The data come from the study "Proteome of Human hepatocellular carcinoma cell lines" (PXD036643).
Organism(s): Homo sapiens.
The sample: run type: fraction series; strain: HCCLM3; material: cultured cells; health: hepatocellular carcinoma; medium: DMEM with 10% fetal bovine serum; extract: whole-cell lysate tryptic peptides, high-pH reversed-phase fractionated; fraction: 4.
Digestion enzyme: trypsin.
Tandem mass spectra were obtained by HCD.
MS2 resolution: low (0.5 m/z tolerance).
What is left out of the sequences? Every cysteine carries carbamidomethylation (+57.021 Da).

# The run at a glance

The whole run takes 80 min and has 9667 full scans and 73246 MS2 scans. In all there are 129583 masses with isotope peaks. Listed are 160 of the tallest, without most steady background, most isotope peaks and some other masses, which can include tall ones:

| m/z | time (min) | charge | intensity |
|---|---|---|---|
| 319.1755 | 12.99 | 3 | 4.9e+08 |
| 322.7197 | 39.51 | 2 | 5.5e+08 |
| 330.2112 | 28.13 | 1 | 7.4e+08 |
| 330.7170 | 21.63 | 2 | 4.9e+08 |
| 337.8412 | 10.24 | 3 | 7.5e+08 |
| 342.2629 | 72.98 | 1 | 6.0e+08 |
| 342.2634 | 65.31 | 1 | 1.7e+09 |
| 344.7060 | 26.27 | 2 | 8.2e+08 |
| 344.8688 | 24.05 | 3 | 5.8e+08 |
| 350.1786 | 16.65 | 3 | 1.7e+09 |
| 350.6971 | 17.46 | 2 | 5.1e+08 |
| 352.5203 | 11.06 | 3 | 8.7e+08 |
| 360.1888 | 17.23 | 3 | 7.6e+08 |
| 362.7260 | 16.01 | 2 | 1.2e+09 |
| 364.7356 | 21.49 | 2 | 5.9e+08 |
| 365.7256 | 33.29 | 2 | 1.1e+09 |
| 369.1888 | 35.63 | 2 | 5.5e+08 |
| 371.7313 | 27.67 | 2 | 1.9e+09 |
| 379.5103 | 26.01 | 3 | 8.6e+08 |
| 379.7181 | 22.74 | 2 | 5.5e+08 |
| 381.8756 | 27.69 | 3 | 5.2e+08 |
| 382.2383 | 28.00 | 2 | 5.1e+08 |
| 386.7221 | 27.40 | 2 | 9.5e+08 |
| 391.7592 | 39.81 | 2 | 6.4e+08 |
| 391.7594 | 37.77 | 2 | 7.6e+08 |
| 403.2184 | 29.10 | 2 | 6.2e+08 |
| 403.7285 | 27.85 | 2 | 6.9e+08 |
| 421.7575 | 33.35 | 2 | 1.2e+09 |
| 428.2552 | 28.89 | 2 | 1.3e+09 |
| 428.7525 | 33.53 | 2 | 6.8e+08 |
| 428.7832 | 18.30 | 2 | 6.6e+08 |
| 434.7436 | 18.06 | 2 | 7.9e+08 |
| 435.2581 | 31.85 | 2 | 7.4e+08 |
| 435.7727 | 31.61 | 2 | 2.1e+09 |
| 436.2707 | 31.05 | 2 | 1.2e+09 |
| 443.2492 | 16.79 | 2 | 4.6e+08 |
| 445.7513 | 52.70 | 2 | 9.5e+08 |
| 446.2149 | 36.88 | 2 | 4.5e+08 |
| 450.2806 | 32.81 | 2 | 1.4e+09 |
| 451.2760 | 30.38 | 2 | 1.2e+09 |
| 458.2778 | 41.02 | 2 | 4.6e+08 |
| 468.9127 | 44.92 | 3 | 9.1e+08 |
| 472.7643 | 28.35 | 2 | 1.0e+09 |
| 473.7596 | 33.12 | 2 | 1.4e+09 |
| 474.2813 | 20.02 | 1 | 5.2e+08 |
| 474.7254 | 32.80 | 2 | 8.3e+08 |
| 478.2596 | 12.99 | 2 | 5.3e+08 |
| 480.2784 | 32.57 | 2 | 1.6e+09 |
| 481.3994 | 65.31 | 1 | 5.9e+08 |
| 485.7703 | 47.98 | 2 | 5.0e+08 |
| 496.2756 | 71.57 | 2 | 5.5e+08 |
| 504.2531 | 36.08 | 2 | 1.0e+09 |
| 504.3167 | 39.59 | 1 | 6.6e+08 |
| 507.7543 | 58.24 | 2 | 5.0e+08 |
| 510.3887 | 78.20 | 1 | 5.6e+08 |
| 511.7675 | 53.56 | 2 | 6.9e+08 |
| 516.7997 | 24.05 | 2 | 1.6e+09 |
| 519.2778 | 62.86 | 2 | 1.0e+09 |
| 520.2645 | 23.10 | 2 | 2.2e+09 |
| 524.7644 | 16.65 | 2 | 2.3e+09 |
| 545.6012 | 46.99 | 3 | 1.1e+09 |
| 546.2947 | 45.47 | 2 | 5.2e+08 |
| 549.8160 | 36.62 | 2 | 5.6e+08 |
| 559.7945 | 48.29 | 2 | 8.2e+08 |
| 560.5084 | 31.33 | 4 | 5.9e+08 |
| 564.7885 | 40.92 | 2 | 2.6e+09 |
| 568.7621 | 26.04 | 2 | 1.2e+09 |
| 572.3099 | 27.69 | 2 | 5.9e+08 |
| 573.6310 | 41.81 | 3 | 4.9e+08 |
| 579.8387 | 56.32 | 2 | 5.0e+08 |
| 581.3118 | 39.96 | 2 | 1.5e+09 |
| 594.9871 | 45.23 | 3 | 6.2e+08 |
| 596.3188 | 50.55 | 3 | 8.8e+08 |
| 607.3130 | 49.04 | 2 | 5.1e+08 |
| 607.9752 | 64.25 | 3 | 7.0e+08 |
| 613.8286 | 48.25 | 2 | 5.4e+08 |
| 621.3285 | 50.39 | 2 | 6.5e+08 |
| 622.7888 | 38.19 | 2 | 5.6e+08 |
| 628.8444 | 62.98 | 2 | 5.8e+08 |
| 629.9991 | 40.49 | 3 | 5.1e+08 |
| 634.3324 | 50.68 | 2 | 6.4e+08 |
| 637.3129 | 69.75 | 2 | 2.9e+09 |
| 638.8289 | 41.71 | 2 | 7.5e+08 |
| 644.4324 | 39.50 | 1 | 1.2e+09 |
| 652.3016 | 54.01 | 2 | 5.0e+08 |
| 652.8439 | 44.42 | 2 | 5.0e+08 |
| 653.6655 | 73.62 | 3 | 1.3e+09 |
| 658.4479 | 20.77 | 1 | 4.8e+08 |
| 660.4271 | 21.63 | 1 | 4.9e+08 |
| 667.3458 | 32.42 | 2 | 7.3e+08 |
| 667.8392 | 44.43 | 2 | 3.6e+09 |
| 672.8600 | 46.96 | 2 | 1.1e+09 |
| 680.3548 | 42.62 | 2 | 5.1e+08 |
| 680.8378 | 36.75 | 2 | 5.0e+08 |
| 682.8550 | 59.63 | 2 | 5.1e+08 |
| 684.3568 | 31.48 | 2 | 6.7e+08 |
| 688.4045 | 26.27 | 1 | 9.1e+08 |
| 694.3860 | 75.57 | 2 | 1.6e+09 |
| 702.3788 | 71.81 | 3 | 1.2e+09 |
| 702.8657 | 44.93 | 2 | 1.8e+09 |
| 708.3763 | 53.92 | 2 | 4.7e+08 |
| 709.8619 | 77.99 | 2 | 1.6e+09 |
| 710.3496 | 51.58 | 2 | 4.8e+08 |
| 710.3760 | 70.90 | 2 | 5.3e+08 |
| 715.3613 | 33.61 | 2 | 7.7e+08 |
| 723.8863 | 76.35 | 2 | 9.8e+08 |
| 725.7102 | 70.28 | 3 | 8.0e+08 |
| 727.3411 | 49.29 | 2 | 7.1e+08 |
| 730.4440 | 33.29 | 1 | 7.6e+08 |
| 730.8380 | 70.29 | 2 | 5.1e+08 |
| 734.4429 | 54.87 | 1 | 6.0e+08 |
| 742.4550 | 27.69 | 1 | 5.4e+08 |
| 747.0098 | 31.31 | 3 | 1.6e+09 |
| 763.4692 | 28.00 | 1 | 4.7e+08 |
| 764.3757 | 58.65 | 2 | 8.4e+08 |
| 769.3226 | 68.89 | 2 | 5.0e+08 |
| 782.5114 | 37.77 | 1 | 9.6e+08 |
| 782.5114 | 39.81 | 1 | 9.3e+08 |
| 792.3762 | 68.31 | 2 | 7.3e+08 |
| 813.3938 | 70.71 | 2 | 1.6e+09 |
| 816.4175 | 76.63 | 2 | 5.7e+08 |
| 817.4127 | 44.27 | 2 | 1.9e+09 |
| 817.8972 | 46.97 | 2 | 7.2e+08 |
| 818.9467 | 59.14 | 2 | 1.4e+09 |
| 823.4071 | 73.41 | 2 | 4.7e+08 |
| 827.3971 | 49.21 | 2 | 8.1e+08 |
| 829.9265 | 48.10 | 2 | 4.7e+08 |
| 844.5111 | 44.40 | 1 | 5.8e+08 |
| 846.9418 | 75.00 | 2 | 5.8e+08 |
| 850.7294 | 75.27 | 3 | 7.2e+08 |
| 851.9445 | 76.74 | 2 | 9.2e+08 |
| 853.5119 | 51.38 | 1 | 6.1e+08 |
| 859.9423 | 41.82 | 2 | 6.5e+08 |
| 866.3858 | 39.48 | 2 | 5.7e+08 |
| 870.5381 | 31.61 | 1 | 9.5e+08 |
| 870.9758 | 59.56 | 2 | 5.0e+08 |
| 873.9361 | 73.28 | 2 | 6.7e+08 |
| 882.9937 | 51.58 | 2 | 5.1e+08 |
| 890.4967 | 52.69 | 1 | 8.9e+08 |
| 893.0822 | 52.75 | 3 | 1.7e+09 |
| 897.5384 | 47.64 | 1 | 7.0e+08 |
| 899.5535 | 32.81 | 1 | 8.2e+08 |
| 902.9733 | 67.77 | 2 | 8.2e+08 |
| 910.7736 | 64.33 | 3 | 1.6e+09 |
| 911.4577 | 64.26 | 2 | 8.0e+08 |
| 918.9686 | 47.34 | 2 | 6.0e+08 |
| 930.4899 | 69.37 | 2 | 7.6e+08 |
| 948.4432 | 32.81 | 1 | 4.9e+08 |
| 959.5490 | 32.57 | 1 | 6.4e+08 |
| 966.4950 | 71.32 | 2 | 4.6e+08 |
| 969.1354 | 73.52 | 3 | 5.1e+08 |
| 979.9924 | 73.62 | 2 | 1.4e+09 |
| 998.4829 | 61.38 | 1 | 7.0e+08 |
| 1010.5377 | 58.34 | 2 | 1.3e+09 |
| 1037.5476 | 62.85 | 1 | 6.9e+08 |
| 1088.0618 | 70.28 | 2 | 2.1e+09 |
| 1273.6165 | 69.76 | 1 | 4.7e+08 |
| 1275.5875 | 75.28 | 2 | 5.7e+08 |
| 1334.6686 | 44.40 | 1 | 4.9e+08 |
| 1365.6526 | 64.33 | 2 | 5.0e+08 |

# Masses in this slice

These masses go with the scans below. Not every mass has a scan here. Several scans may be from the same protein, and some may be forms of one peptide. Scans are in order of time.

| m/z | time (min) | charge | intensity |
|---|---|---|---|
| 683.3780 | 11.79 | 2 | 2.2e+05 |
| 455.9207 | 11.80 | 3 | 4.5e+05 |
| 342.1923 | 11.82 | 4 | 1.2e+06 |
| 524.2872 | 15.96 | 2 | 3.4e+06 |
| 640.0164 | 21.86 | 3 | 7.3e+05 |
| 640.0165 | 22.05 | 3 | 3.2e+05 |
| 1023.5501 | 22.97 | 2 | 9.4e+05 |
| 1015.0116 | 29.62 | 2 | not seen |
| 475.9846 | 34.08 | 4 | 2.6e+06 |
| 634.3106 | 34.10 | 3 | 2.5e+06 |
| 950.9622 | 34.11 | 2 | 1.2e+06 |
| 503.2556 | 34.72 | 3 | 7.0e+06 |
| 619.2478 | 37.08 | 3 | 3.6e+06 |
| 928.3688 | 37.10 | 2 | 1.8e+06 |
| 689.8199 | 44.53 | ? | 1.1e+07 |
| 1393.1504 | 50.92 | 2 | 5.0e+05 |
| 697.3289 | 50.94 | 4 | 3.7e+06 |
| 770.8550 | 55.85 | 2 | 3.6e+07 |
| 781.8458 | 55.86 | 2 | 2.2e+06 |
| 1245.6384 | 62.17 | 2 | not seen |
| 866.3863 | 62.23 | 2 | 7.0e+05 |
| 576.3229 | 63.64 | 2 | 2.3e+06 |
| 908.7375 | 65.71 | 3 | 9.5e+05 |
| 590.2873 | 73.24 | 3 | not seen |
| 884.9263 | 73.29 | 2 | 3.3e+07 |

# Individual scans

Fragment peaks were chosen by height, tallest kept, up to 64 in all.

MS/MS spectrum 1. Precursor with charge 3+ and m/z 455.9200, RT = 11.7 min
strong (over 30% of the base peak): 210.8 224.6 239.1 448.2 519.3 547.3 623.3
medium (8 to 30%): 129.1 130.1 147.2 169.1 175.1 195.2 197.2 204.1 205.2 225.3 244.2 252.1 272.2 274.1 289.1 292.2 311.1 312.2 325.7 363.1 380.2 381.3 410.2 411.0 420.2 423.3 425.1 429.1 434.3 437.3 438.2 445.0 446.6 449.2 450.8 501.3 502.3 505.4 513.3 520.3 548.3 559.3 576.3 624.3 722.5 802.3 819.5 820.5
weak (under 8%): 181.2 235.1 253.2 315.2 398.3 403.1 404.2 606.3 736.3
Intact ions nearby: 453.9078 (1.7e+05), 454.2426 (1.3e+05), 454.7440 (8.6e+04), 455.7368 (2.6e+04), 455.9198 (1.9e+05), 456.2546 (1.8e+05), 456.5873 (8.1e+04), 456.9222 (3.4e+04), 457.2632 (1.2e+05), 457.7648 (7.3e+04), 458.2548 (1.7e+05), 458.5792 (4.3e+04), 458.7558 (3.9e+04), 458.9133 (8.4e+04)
Putative peptide: RGPHVPVGHNAPK, near certain, 99%
From: Protein C1orf43 (C1orf43, Q9BWL3)
Assignments: y1-18 or a1 129.1; y1 147.2; b4(2+) 224.6; y2 244.2; y8(3+) or b5(2+) 274.1; y3 315.2; y8(2+) 410.2; a4 420.2; y4 429.1; b4 448.2; b4 M+1 449.2; b5 547.3; b5 M+1 548.3; y6-17 606.3; y6 623.3; y6 M+1 624.3; y7 722.5; y8 819.5; y8 M+1 820.5

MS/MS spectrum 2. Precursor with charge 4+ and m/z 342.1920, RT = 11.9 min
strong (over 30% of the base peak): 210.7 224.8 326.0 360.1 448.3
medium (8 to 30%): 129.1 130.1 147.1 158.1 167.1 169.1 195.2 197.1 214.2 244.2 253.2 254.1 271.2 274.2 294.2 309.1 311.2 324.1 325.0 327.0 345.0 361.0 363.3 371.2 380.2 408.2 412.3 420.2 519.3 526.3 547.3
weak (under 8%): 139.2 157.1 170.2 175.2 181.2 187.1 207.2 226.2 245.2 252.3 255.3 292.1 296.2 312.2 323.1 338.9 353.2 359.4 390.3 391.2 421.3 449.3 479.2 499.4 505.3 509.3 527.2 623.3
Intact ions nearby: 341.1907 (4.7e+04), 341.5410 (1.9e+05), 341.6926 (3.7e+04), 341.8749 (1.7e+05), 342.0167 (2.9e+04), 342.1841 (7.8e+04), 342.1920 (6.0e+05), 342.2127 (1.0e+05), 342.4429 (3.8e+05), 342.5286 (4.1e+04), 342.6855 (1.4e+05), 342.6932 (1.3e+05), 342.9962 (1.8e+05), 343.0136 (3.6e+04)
Same neutral mass as scan 1, in a different charge state and at about the same time. The peaks in common include scan 1's b4, b4(2+), b5, y1, y2 and y6.
Putative peptide: RGPHVPVGHNAPK, near certain, 99%
From: Protein C1orf43 (C1orf43, Q9BWL3)
Assignments: a1 or y1-18 129.1; y1 147.1; y3(2+) 158.1; b2-17 197.1; b2 214.2; b4(2+) 224.8; y2-18 226.2; y2 244.2; b5(2+) or y8(3+) 274.2; b3-17 294.2; b3 311.2; y4-17 412.3; b4 448.3; b4 M+1 449.3; b10(2+) 526.3; b5 547.3; y6 623.3

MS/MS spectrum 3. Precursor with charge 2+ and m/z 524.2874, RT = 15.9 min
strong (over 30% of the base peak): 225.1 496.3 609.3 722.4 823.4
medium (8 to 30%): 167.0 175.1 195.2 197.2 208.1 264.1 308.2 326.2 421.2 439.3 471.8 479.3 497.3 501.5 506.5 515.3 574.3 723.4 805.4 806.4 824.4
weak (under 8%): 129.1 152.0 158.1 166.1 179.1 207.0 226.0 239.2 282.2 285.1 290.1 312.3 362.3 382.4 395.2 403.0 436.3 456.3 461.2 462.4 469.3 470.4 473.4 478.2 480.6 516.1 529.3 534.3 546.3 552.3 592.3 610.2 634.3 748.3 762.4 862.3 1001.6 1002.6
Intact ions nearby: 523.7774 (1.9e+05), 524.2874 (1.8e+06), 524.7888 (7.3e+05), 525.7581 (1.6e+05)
Putative peptide: SHTLLPSHR, near certain, 99%
From: Apoptotic chromatin condensation inducer in the nucleus (ACIN1, Q9UKV3)
Assignments: y1-17 158.1; y1 175.1; a2 197.2; b2-18 207.0; b2 225.1; b3-18 308.2; y2 312.3; b3 326.2; b4-18 421.2; b4 439.3; y8-18(2+) 471.8; y4-18 478.2; y4-17 479.3; y4 496.3; y4 M+1 497.3; p-18(2+) 515.3; b5-18 534.3; b5 552.3; y5-17 592.3; y5 609.3; y5 M+1 610.2; y6 722.4; y6 M+1 723.4; y7-18 805.4; y7 823.4; y7 M+1 824.4

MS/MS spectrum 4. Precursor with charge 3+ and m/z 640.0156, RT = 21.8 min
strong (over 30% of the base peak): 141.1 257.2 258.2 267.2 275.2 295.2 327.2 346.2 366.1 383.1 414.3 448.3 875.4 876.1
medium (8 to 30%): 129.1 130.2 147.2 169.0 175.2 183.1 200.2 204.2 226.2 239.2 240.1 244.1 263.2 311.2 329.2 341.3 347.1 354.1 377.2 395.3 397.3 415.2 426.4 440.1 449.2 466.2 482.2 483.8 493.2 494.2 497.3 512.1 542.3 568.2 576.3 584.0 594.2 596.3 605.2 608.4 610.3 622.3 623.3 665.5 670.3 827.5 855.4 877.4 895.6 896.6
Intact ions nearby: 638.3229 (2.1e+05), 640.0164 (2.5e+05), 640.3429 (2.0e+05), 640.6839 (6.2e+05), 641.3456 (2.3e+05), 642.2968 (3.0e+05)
Putative peptide: APPPSGSAVSTAPQQKPIGK, near certain, 99%
From: SRSF protein kinase 2 (SRPK2, P78362)
Assignments: y1-18 129.1; a2 141.1; y1 147.2; b2 169.0; y2 204.2; y4 414.3; y4 M+1 415.2; b10(2+) 426.4; y8(2+) 448.3; y5 542.3; b7-18 576.3; b7 594.2; b8 665.5; y18(2+) 875.4; y8 895.6; y8 M+1 896.6

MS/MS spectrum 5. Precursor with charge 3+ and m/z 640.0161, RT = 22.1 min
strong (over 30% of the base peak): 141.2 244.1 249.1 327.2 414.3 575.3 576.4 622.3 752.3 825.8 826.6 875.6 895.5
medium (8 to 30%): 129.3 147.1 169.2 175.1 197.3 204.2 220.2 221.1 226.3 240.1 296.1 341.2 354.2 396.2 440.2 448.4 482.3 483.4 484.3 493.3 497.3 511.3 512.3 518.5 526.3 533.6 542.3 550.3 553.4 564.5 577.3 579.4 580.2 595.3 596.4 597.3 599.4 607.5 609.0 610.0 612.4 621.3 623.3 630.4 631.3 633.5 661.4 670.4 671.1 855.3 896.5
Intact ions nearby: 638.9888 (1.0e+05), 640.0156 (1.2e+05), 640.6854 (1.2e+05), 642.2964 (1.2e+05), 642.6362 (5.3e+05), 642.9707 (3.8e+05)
The same precursor as scan 4 and at about the same time. Shared peaks include that scan's b2, y1, y2, y4, y5, y8 and y18(2+).
Putative peptide: APPPSGSAVSTAPQQKPIGK, very likely, 90%
From: SRSF protein kinase 2 (SRPK2, P78362)
Assignments: a2 141.2; y1 147.1; b2 169.2; y2 204.2; y4-18 396.2; y4 414.3; b12(2+) 512.3; y5 542.3; y6 670.4; y18(2+) 875.6; y8 895.5; y8 M+1 896.5

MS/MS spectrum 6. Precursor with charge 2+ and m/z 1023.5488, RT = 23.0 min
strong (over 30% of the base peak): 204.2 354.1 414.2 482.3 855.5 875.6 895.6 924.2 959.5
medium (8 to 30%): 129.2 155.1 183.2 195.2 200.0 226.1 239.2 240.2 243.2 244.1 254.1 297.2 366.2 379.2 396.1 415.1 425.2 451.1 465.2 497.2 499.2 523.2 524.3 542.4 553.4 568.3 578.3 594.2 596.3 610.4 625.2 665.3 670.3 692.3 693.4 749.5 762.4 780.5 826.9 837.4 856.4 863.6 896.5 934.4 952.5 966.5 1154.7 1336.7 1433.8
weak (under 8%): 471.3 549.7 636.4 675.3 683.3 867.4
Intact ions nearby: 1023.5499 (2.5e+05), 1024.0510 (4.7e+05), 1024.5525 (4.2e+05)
Relative to scan 5, the neutral mass is about 128.06 Da heavier. The peaks in common include that scan's y2, y4, y5, y8 and y18(2+). Moved by the same mass: scan 5's b2 to 297.2 (b4 here).
Putative peptide: AGAPPPSGSAVSTAPQQKPIGK, near certain, 99%
From: SRSF protein kinase 2 (SRPK2, P78362)
Assignments: b2 or y1-18 129.2; b3 200.0; y2 204.2; b4 297.2; a5 366.2; y4 414.2; y4 M+1 415.1; y5 542.4; b7 578.3; y7-18 780.5; y17(2+) 826.9; y18(2+) 875.6; y8 895.6; y8 M+1 896.5; y19(2+) 924.2; y20(2+) 959.5; y9 966.5; y11 1154.7

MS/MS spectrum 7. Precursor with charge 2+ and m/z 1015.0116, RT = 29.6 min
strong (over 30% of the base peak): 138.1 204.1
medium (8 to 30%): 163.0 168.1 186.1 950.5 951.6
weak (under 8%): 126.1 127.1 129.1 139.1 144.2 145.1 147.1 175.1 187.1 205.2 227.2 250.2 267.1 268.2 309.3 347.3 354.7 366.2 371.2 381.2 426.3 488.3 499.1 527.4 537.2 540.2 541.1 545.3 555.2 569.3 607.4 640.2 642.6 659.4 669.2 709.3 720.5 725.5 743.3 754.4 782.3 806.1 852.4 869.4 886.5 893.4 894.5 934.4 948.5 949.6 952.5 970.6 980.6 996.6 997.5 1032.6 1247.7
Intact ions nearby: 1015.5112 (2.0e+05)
Putative peptide: KCEHNLSKPEFNPTSIK, very likely, 90%
From: Dynactin subunit 4 (DCTN4, Q9UJW0)
Assignments: y1-18 129.1; y1 147.1; y3 347.3; b4-18 537.2; y5 545.3; b4 555.2; y6 659.4; b5 669.2; a6 754.4; b6 782.3; b7 869.4; b8 997.5; y9 1032.6; y11 1247.7

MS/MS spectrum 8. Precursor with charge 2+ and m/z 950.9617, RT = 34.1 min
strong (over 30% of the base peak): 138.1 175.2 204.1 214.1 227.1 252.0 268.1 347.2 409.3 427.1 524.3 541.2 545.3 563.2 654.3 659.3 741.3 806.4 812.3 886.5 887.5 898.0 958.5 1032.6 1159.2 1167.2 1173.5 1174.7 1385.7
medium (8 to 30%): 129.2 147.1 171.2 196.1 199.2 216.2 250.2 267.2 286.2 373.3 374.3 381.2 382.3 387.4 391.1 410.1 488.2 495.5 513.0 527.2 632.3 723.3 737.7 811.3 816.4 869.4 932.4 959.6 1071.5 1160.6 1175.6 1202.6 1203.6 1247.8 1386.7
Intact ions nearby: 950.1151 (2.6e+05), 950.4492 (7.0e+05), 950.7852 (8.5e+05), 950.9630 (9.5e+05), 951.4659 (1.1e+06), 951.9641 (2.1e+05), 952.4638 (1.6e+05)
Against scan 7, the neutral mass is about 128.10 Da lighter. Shared peaks include scan 7's y1, y3, y5, y6, y9 and y11. Shifted by that mass: scan 7's b4 to 427.1 (b3 here), b5 to 541.2 (b4 here), b6 to 654.3 (b5 here), b7 to 741.3 (b6 here), b8 to 869.4 (b7 here).
Putative peptide: CEHNLSKPEFNPTSIK, near certain, 99%
From: Dynactin subunit 4 (DCTN4, Q9UJW0)
Assignments: y1-18 129.2; y1 147.1; y3 347.2; b3 427.1; b4-17 524.3; b4 541.2; y5 545.3; b5 654.3; y6 659.3; b6-18 723.3; b6 741.3; y7 806.4; b7 869.4; y9 1032.6; y10 1160.6; y11 1247.8

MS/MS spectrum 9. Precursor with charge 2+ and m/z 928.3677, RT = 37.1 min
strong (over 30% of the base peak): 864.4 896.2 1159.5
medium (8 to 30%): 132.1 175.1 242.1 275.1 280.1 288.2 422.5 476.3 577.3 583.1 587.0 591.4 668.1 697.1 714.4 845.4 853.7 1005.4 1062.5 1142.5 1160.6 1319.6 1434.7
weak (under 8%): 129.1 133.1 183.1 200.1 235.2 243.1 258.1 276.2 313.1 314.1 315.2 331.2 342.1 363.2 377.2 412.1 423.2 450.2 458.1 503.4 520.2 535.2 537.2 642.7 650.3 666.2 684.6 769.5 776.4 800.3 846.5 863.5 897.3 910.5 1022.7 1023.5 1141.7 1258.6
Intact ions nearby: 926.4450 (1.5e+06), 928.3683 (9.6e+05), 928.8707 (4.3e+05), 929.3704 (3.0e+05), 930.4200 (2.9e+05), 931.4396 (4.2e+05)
Putative peptide: NCFDCPGCMHTLSTR, near certain, 99%
From: Dynactin subunit 4 (DCTN4, Q9UJW0)
Assignments: y1 175.1; b2-17 258.1; b2 275.1; y2 276.2; y3 363.2; y7(2+) 423.2; y4 476.3; y8(2+) 503.4; b4-17 520.2; b4 537.2; y5 577.3; b5 697.1; y6 714.4; b6-18 776.4; y7 845.4; y7 M+1 846.5; y8 1005.4; y9 1062.5; y10-18 1141.7; y10-17 or b9 1142.5; y10 1159.5; y10 M+1 1160.6; y11 1319.6; y12 1434.7

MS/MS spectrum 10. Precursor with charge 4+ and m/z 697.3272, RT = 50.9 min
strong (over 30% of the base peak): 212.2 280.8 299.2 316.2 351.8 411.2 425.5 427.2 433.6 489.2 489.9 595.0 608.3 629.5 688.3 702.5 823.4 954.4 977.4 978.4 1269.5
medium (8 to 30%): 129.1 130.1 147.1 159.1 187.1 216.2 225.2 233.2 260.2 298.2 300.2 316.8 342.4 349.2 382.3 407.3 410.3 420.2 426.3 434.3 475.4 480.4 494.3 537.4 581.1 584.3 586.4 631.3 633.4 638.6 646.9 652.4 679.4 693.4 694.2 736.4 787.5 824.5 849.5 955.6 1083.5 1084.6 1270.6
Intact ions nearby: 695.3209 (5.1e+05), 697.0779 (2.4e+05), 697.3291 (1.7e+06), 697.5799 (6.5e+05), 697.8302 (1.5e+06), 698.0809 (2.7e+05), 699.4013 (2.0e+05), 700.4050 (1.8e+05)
Putative peptide: HSTPHAAFQPNSQIGEEMSQNSFIK at M+1, likely, 80% / HSTPHAAFQPN(+0.98)SQIGEEMSQNSFIK, long shot, 5%
From: Apoptotic chromatin condensation inducer in the nucleus (ACIN1, Q9UKV3)
Assignments under the best match: y1-18 129.1; y1-17 130.1; y1 147.1; b4(2+) 212.2; b2 225.2; y2 260.2; b5(2+) 280.8; a3 298.2; b6(2+) 316.2; b7(2+) 351.8; y3 407.3; b9(2+) 489.2; y4 494.3; b11(2+) 595.0; y5 608.3; b6 631.3; b12(2+) 638.6; b13-18(2+) 693.4; b13(2+) 702.5; y6 736.4; b15(2+) 787.5; y7 823.4; y7 M+1 824.5; b8 849.5; y8 954.4; y8 M+1 955.6; b9 977.4; b9 M+1 978.4; y9 1083.5; y9 M+1 1084.6; y11 1269.5; y11 M+1 1270.6

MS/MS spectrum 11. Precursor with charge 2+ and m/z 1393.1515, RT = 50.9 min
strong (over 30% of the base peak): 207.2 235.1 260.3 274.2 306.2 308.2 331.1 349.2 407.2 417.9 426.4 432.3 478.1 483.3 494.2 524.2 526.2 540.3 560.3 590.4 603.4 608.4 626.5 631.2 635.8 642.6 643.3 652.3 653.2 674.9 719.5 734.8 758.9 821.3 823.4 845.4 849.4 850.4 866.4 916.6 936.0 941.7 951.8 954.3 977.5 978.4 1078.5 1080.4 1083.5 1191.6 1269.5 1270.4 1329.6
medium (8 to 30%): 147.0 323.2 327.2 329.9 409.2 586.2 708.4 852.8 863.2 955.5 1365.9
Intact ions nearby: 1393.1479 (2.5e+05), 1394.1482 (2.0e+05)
Putative peptide: HSTPHAAFQPNSQIGEEMSQNSFIK, near certain, 99%
From: Apoptotic chromatin condensation inducer in the nucleus (ACIN1, Q9UKV3)
Assignments: y1 147.0; y2 260.3; y3 407.2; y4 494.2; b5 560.3; y5 608.4; b6 631.2; y7 823.4; b8 849.4; b8 M+1 850.4; y8 954.3; y8 M+1 955.5; b9 977.5; b9 M+1 978.4; y9 1083.5; y11 1269.5; y11 M+1 1270.4

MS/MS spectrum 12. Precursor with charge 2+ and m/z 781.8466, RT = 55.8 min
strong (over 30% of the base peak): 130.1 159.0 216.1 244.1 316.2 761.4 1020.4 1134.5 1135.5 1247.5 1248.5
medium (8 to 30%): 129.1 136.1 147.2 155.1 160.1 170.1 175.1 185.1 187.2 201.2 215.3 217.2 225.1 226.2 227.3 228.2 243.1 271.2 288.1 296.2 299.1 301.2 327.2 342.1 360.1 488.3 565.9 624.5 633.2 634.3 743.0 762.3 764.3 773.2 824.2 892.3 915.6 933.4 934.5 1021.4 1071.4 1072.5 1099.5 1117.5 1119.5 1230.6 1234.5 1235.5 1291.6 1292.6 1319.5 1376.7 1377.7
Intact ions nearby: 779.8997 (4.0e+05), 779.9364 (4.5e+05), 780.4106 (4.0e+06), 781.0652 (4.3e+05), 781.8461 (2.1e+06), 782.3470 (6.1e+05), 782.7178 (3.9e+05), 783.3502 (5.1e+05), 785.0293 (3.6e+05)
Putative peptide: WELNSGDGAFYGPK with a sodium ion in place of a proton (+21.982 Da); the site is not settled, very likely, 90%
From: Threonine--tRNA ligase 1, cytoplasmic (TARS1, P26639)
Assignments: y1-18 129.1; y1-17 130.1; imm(Y) 136.1; y1 147.2; y2 244.1; a2 288.1; y3 301.2; b2 316.2; y12(2+) 624.5; b7 824.2; y9 933.4; y9 M+1 934.5; y10 1020.4; y10 M+1 1021.4; a10 1071.4; b10 1099.5; y11-17 1117.5; y11 1134.5; y11 M+1 1135.5; a11 1234.5; y12 1247.5; y12 M+1 1248.5; a12 1291.6; b12 1319.5; y13 1376.7; y13 M+1 1377.7

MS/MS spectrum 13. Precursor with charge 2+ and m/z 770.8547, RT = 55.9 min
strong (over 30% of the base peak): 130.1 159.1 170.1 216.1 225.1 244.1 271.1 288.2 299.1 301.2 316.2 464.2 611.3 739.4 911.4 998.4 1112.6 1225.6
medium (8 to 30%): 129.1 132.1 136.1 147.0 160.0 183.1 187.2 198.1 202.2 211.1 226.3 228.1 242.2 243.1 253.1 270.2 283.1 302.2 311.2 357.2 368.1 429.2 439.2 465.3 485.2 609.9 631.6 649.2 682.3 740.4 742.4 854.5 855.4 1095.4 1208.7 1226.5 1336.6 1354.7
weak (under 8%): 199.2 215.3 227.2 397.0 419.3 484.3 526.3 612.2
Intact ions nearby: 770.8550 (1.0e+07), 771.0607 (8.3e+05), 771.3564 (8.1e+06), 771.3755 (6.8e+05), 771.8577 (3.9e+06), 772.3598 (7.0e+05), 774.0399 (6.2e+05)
Against scan 12, this peptide measures about 21.98 Da lighter. The peaks in common include that scan's b2, y1, y2 and y3. Shifted by that mass: that scan's y9 to 911.4, y10 to 998.4, y11 to 1112.6, y12 to 1225.6, y13 to 1354.7.
Putative peptide: WELNSGDGAFYGPK, near certain, 99%
From: Threonine--tRNA ligase 1, cytoplasmic (TARS1, P26639)
Assignments: y1-18 129.1; y1-17 130.1; imm(Y) 136.1; y1 147.0; y2 244.1; y3-18 283.1; a2 288.2; y3 301.2; b2 316.2; b3 429.2; y4 464.2; y4 M+1 465.3; b4-17 526.3; y5 611.3; y6 682.3; y7 739.4; y7 M+1 740.4; y8 854.5; y8 M+1 855.4; y9 911.4; y10 998.4; y11 1112.6; y12-17 1208.7; y12 1225.6; y12 M+1 1226.5; y13-18 1336.6; y13 1354.7

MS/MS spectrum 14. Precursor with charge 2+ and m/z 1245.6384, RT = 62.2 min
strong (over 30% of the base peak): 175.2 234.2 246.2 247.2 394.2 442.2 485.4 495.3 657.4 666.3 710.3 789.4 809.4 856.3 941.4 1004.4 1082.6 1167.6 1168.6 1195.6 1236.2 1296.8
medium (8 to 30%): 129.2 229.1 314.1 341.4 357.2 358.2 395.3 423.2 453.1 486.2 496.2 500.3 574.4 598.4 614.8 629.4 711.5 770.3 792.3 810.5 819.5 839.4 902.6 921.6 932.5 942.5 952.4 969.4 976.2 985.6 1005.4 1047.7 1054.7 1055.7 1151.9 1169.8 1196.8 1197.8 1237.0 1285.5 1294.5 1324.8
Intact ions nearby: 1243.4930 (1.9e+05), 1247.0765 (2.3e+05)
Putative peptide: TRLENQNLLIQVEEVSQTCSK at M+1, near certain, 99%
From: GRIP and coiled-coil domain-containing protein 2 (GCC2, Q8IWJ2)
Assignments: y1-18 129.2; y2 234.2; y3 394.2; y3 M+1 395.3; y4 495.3; b4 500.3; b10(2+) 598.4; y6 710.3; y6 M+1 711.5; y7-17 792.3; y7 809.4; y7 M+1 810.5; b7-17 839.4; b7 856.3; b8-17 952.4; b8 969.4; a9 1054.7; b9 1082.6; b10 1195.6; p-18(2+) 1236.2; y11 1294.5

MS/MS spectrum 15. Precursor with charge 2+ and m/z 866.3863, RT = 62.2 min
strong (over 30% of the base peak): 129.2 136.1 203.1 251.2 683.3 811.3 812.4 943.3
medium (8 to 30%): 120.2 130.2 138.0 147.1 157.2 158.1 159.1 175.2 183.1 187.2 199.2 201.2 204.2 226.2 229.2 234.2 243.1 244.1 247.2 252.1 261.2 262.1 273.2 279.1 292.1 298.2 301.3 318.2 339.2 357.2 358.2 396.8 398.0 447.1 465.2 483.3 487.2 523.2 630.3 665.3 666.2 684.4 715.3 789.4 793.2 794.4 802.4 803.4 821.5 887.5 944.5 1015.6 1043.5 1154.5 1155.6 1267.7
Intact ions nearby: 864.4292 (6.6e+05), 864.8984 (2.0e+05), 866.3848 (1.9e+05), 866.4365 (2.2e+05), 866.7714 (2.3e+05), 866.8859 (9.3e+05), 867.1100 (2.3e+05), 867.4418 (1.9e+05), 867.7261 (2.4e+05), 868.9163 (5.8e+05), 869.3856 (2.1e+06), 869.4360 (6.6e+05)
Putative peptide: FMADIDLDPGCTLNK plus a sodium ion in place of a proton (+21.982 Da), site not determined, very likely, 90%
From: Threonine--tRNA ligase 1, cytoplasmic (TARS1, P26639)
Assignments: y1-18 129.2; y1 147.1; y2-18 243.1; y2-17 244.1; a2 251.2; y2 261.2; b2 279.1; y3-17 357.2; b4-18 447.1; b4 465.2; a6 665.3; y7 789.4; b8 943.3; y10 1154.5; y10 M+1 1155.6; y11 1267.7

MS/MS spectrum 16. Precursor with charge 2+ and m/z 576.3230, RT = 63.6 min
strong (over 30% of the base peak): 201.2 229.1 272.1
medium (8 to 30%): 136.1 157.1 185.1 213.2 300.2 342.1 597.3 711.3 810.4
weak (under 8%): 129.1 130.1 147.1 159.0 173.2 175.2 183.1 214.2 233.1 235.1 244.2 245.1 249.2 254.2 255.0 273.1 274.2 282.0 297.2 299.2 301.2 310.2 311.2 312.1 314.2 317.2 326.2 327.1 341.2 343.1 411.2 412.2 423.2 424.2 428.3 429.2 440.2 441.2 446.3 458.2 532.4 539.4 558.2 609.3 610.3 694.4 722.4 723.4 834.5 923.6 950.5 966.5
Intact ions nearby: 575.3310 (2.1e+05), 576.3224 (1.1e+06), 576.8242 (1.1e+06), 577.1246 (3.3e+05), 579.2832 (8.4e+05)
Putative peptide: DLLVNPLDPR, near certain, 99%
From: SRSF protein kinase 2 (SRPK2, P78362)
Assignments: y1-18 157.1; y1 175.2; a2 201.2; b2 229.1; y2-18 254.2; y2 272.1; a3 314.2; b3 342.1; b4-18 423.2; y5 597.3; y6-17 694.4; y6 711.3; y7 810.4

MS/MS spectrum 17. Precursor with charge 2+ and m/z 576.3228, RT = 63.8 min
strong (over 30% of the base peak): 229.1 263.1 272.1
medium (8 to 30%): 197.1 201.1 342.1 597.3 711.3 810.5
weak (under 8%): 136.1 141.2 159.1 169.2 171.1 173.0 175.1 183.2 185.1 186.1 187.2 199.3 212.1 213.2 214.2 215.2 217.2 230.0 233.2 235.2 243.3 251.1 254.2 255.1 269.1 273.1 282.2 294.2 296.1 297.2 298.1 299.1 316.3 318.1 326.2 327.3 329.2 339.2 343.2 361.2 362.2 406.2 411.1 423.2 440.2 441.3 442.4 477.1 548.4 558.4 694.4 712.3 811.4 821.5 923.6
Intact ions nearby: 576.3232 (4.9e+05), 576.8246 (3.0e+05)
The same precursor as scan 16 and at about the same time. The peaks in common include scan 16's b2, b3, y1, y2, y5, y6 and y7.
Putative peptide: DLLVNPLDPR, near certain, 99%
From: SRSF protein kinase 2 (SRPK2, P78362)
Assignments: y1 175.1; a2 201.1; b2 229.1; y2-18 254.2; y2-17 255.1; y2 272.1; y5(2+) 299.1; b3 342.1; y5 597.3; y6-17 694.4; y6 711.3; y6 M+1 712.3; y7 810.5; y7 M+1 811.4; y8 923.6

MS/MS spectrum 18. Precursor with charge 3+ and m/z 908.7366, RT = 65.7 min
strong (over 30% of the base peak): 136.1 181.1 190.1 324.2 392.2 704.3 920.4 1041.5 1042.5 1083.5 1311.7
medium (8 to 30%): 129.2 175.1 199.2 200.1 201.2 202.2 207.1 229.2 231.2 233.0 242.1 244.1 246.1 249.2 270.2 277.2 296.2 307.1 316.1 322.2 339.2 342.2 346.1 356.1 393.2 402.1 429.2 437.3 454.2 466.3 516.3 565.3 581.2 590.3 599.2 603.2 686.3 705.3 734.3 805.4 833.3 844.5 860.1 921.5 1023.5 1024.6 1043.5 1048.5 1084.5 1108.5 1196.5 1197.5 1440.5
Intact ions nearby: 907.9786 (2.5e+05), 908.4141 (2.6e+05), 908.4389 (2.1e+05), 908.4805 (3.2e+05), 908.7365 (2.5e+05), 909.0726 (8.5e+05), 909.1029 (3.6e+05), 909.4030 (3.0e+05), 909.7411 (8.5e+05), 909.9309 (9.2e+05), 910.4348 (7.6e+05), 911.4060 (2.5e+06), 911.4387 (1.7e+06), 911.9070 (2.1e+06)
Putative peptide: YCLQYSNNLQEDIYSETSGHFR, near certain, 99%
From: Annexin A10 (ANXA10, Q9UJ72)
Assignments: imm(Y) 136.1; y1 175.1; y2 322.2; b2 324.2; b3 437.3; y4 516.3; b4 565.3; y15(3+) or y10(2+) 599.2; y5 603.2; y6-18 686.3; y6 704.3; y6 M+1 705.3; y7 833.3; y8 920.4; y8 M+1 921.5; y9 1083.5; y9 M+1 1084.5; y10 1196.5; y10 M+1 1197.5; y11 1311.7; y12 1440.5

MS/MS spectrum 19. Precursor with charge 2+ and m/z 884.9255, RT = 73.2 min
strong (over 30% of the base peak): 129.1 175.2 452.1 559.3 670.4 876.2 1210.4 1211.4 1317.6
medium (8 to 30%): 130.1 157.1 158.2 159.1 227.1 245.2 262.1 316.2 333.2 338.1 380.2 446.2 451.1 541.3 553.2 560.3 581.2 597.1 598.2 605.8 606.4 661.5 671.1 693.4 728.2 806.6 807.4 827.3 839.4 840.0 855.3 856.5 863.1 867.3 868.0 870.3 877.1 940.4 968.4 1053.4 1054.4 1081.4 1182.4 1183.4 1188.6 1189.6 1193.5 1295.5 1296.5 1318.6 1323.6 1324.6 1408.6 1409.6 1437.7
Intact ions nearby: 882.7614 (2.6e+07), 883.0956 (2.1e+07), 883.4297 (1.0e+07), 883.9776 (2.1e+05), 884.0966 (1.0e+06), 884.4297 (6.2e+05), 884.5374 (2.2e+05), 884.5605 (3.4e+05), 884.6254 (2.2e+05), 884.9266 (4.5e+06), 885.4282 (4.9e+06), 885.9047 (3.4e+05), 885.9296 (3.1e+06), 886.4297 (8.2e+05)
Putative peptide: GVGTDENCLIEILASR with a sodium ion in place of a proton (+21.982 Da) (unlocalised), very likely, 90%
From: Annexin A10 (ANXA10, Q9UJ72)
Assignments: a2 129.1; b2 157.1; y1 175.2; y2-17 245.2; y2 262.1; y3-17 316.2; y3 333.2; y4 446.2; b5 452.1; y5-18 541.3; a6 553.2; y5 559.3; y5 M+1 560.3; b6 581.2; y6-18 670.4; a8 827.3; b8 855.3; p-18(2+) 876.2; a9 940.4; b9 968.4; a10 1053.4; b10 1081.4; y10 1188.6; y10 M+1 1189.6; b11-17 1193.5; b11 1210.4; b11 M+1 1211.4; a12 1295.5; y11 1317.6; y11 M+1 1318.6; b12 1323.6; b12 M+1 1324.6; a13 1408.6; y12-17 1437.7

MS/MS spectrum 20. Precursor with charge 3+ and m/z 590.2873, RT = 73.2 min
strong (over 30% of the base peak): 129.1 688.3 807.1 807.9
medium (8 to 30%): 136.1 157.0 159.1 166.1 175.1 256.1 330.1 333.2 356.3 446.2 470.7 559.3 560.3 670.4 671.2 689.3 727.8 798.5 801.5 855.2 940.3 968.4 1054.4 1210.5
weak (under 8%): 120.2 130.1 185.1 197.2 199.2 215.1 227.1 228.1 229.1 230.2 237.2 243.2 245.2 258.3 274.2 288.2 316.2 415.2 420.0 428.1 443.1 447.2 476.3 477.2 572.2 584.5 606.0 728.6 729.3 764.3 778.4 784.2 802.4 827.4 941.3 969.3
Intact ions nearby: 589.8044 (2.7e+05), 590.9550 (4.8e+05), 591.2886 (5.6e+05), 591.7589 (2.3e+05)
The same neutral mass as scan 19, at another charge and at about the same time. A modification may sit on another residue here, which would move the fragments between the two sites. Recurring here: scan 19's b2, b8, b9, b11, y1, y3, y4 and y5.
Putative peptide: GVGTDENCLIEILASR plus a sodium ion in place of a proton (+21.982 Da), site not determined, very likely, 90%
From: Annexin A10 (ANXA10, Q9UJ72)
Assignments: a2 129.1; b2 157.0; y1 175.1; y3-17 316.2; y3 333.2; y4 446.2; y4 M+1 447.2; y5 559.3; y5 M+1 560.3; y11(2+) or y6-18 670.4; y6 688.3; y6 M+1 689.3; y12(2+) 727.8; y13(2+) 778.4; y7 801.5; y7 M+1 802.4; y14(2+) 807.1; b8 855.2; b9 968.4; b11 1210.5

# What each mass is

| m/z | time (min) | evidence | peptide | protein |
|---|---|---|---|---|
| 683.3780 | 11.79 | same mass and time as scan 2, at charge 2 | RGPHVPVGHNAPK | C1orf43 |
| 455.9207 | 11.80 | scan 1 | RGPHVPVGHNAPK | C1orf43 |
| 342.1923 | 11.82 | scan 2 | RGPHVPVGHNAPK | C1orf43 |
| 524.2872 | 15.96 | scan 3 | SHTLLPSHR | ACIN1 |
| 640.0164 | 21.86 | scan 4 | APPPSGSAVSTAPQQKPIGK | SRPK2 |
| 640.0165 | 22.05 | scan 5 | APPPSGSAVSTAPQQKPIGK | SRPK2 |
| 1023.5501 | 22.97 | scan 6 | AGAPPPSGSAVSTAPQQKPIGK | SRPK2 |
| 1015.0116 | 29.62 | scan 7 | KCEHNLSKPEFNPTSIK | DCTN4 |
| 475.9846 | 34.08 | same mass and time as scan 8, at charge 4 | CEHNLSKPEFNPTSIK | DCTN4 |
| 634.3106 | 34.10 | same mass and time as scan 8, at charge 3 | CEHNLSKPEFNPTSIK | DCTN4 |
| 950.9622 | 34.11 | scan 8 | CEHNLSKPEFNPTSIK | DCTN4 |
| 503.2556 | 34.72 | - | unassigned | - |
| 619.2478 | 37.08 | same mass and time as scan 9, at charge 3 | NCFDCPGCMHTLSTR | DCTN4 |
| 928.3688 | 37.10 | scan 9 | NCFDCPGCMHTLSTR | DCTN4 |
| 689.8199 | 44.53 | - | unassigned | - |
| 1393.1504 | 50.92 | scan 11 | HSTPHAAFQPNSQIGEEMSQNSFIK | ACIN1 |
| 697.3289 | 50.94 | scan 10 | HSTPHAAFQPNSQIGEEMSQNSFIK at M+1 (modification uncertain) | ACIN1 |
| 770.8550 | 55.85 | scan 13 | WELNSGDGAFYGPK | TARS1 |
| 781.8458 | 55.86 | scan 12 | WELNSGDGAFYGPK with a sodium ion in place of a proton (+21.982 Da) (unlocalised) | TARS1 |
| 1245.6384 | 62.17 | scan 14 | TRLENQNLLIQVEEVSQTCSK at M+1 | GCC2 |
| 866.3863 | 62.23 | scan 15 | FMADIDLDPGCTLNK with a sodium ion in place of a proton (+21.982 Da) (unlocalised) | TARS1 |
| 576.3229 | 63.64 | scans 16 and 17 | DLLVNPLDPR | SRPK2 |
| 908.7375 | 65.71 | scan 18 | YCLQYSNNLQEDIYSETSGHFR | ANXA10 |
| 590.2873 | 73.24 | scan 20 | GVGTDENCLIEILASR + a sodium ion in place of a proton (+21.982 Da) (site open) | ANXA10 |
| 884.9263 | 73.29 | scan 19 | GVGTDENCLIEILASR with a sodium ion in place of a proton (+21.982 Da) (unlocalised) | ANXA10 |

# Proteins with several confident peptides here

- Scans 3, 10 and 11: 2 peptides of Apoptotic chromatin condensation inducer in the nucleus (ACIN1, Q9UKV3). These scans cover residues 114-138 and 561-569 of its 1341 residues.
- Scans 4, 5, 6, 16 and 17: 3 peptides of SRSF protein kinase 2 (SRPK2, P78362). These scans cover residues 242-263 and 510-519 of its 688 residues.
- Scans 7, 8 and 9: 3 peptides of Dynactin subunit 4 (DCTN4, Q9UJW0). These scans cover residues 72-86 and 279-295 of its 460 residues.
- Scans 12, 13 and 15: 2 peptides of Threonine--tRNA ligase 1, cytoplasmic (TARS1, P26639). These scans cover residues 530-543 and 646-660 of its 723 residues.
- Scans 18, 19 and 20: 2 peptides of Annexin A10 (ANXA10, Q9UJ72). These scans cover residues 104-119 and 131-152 of its 324 residues.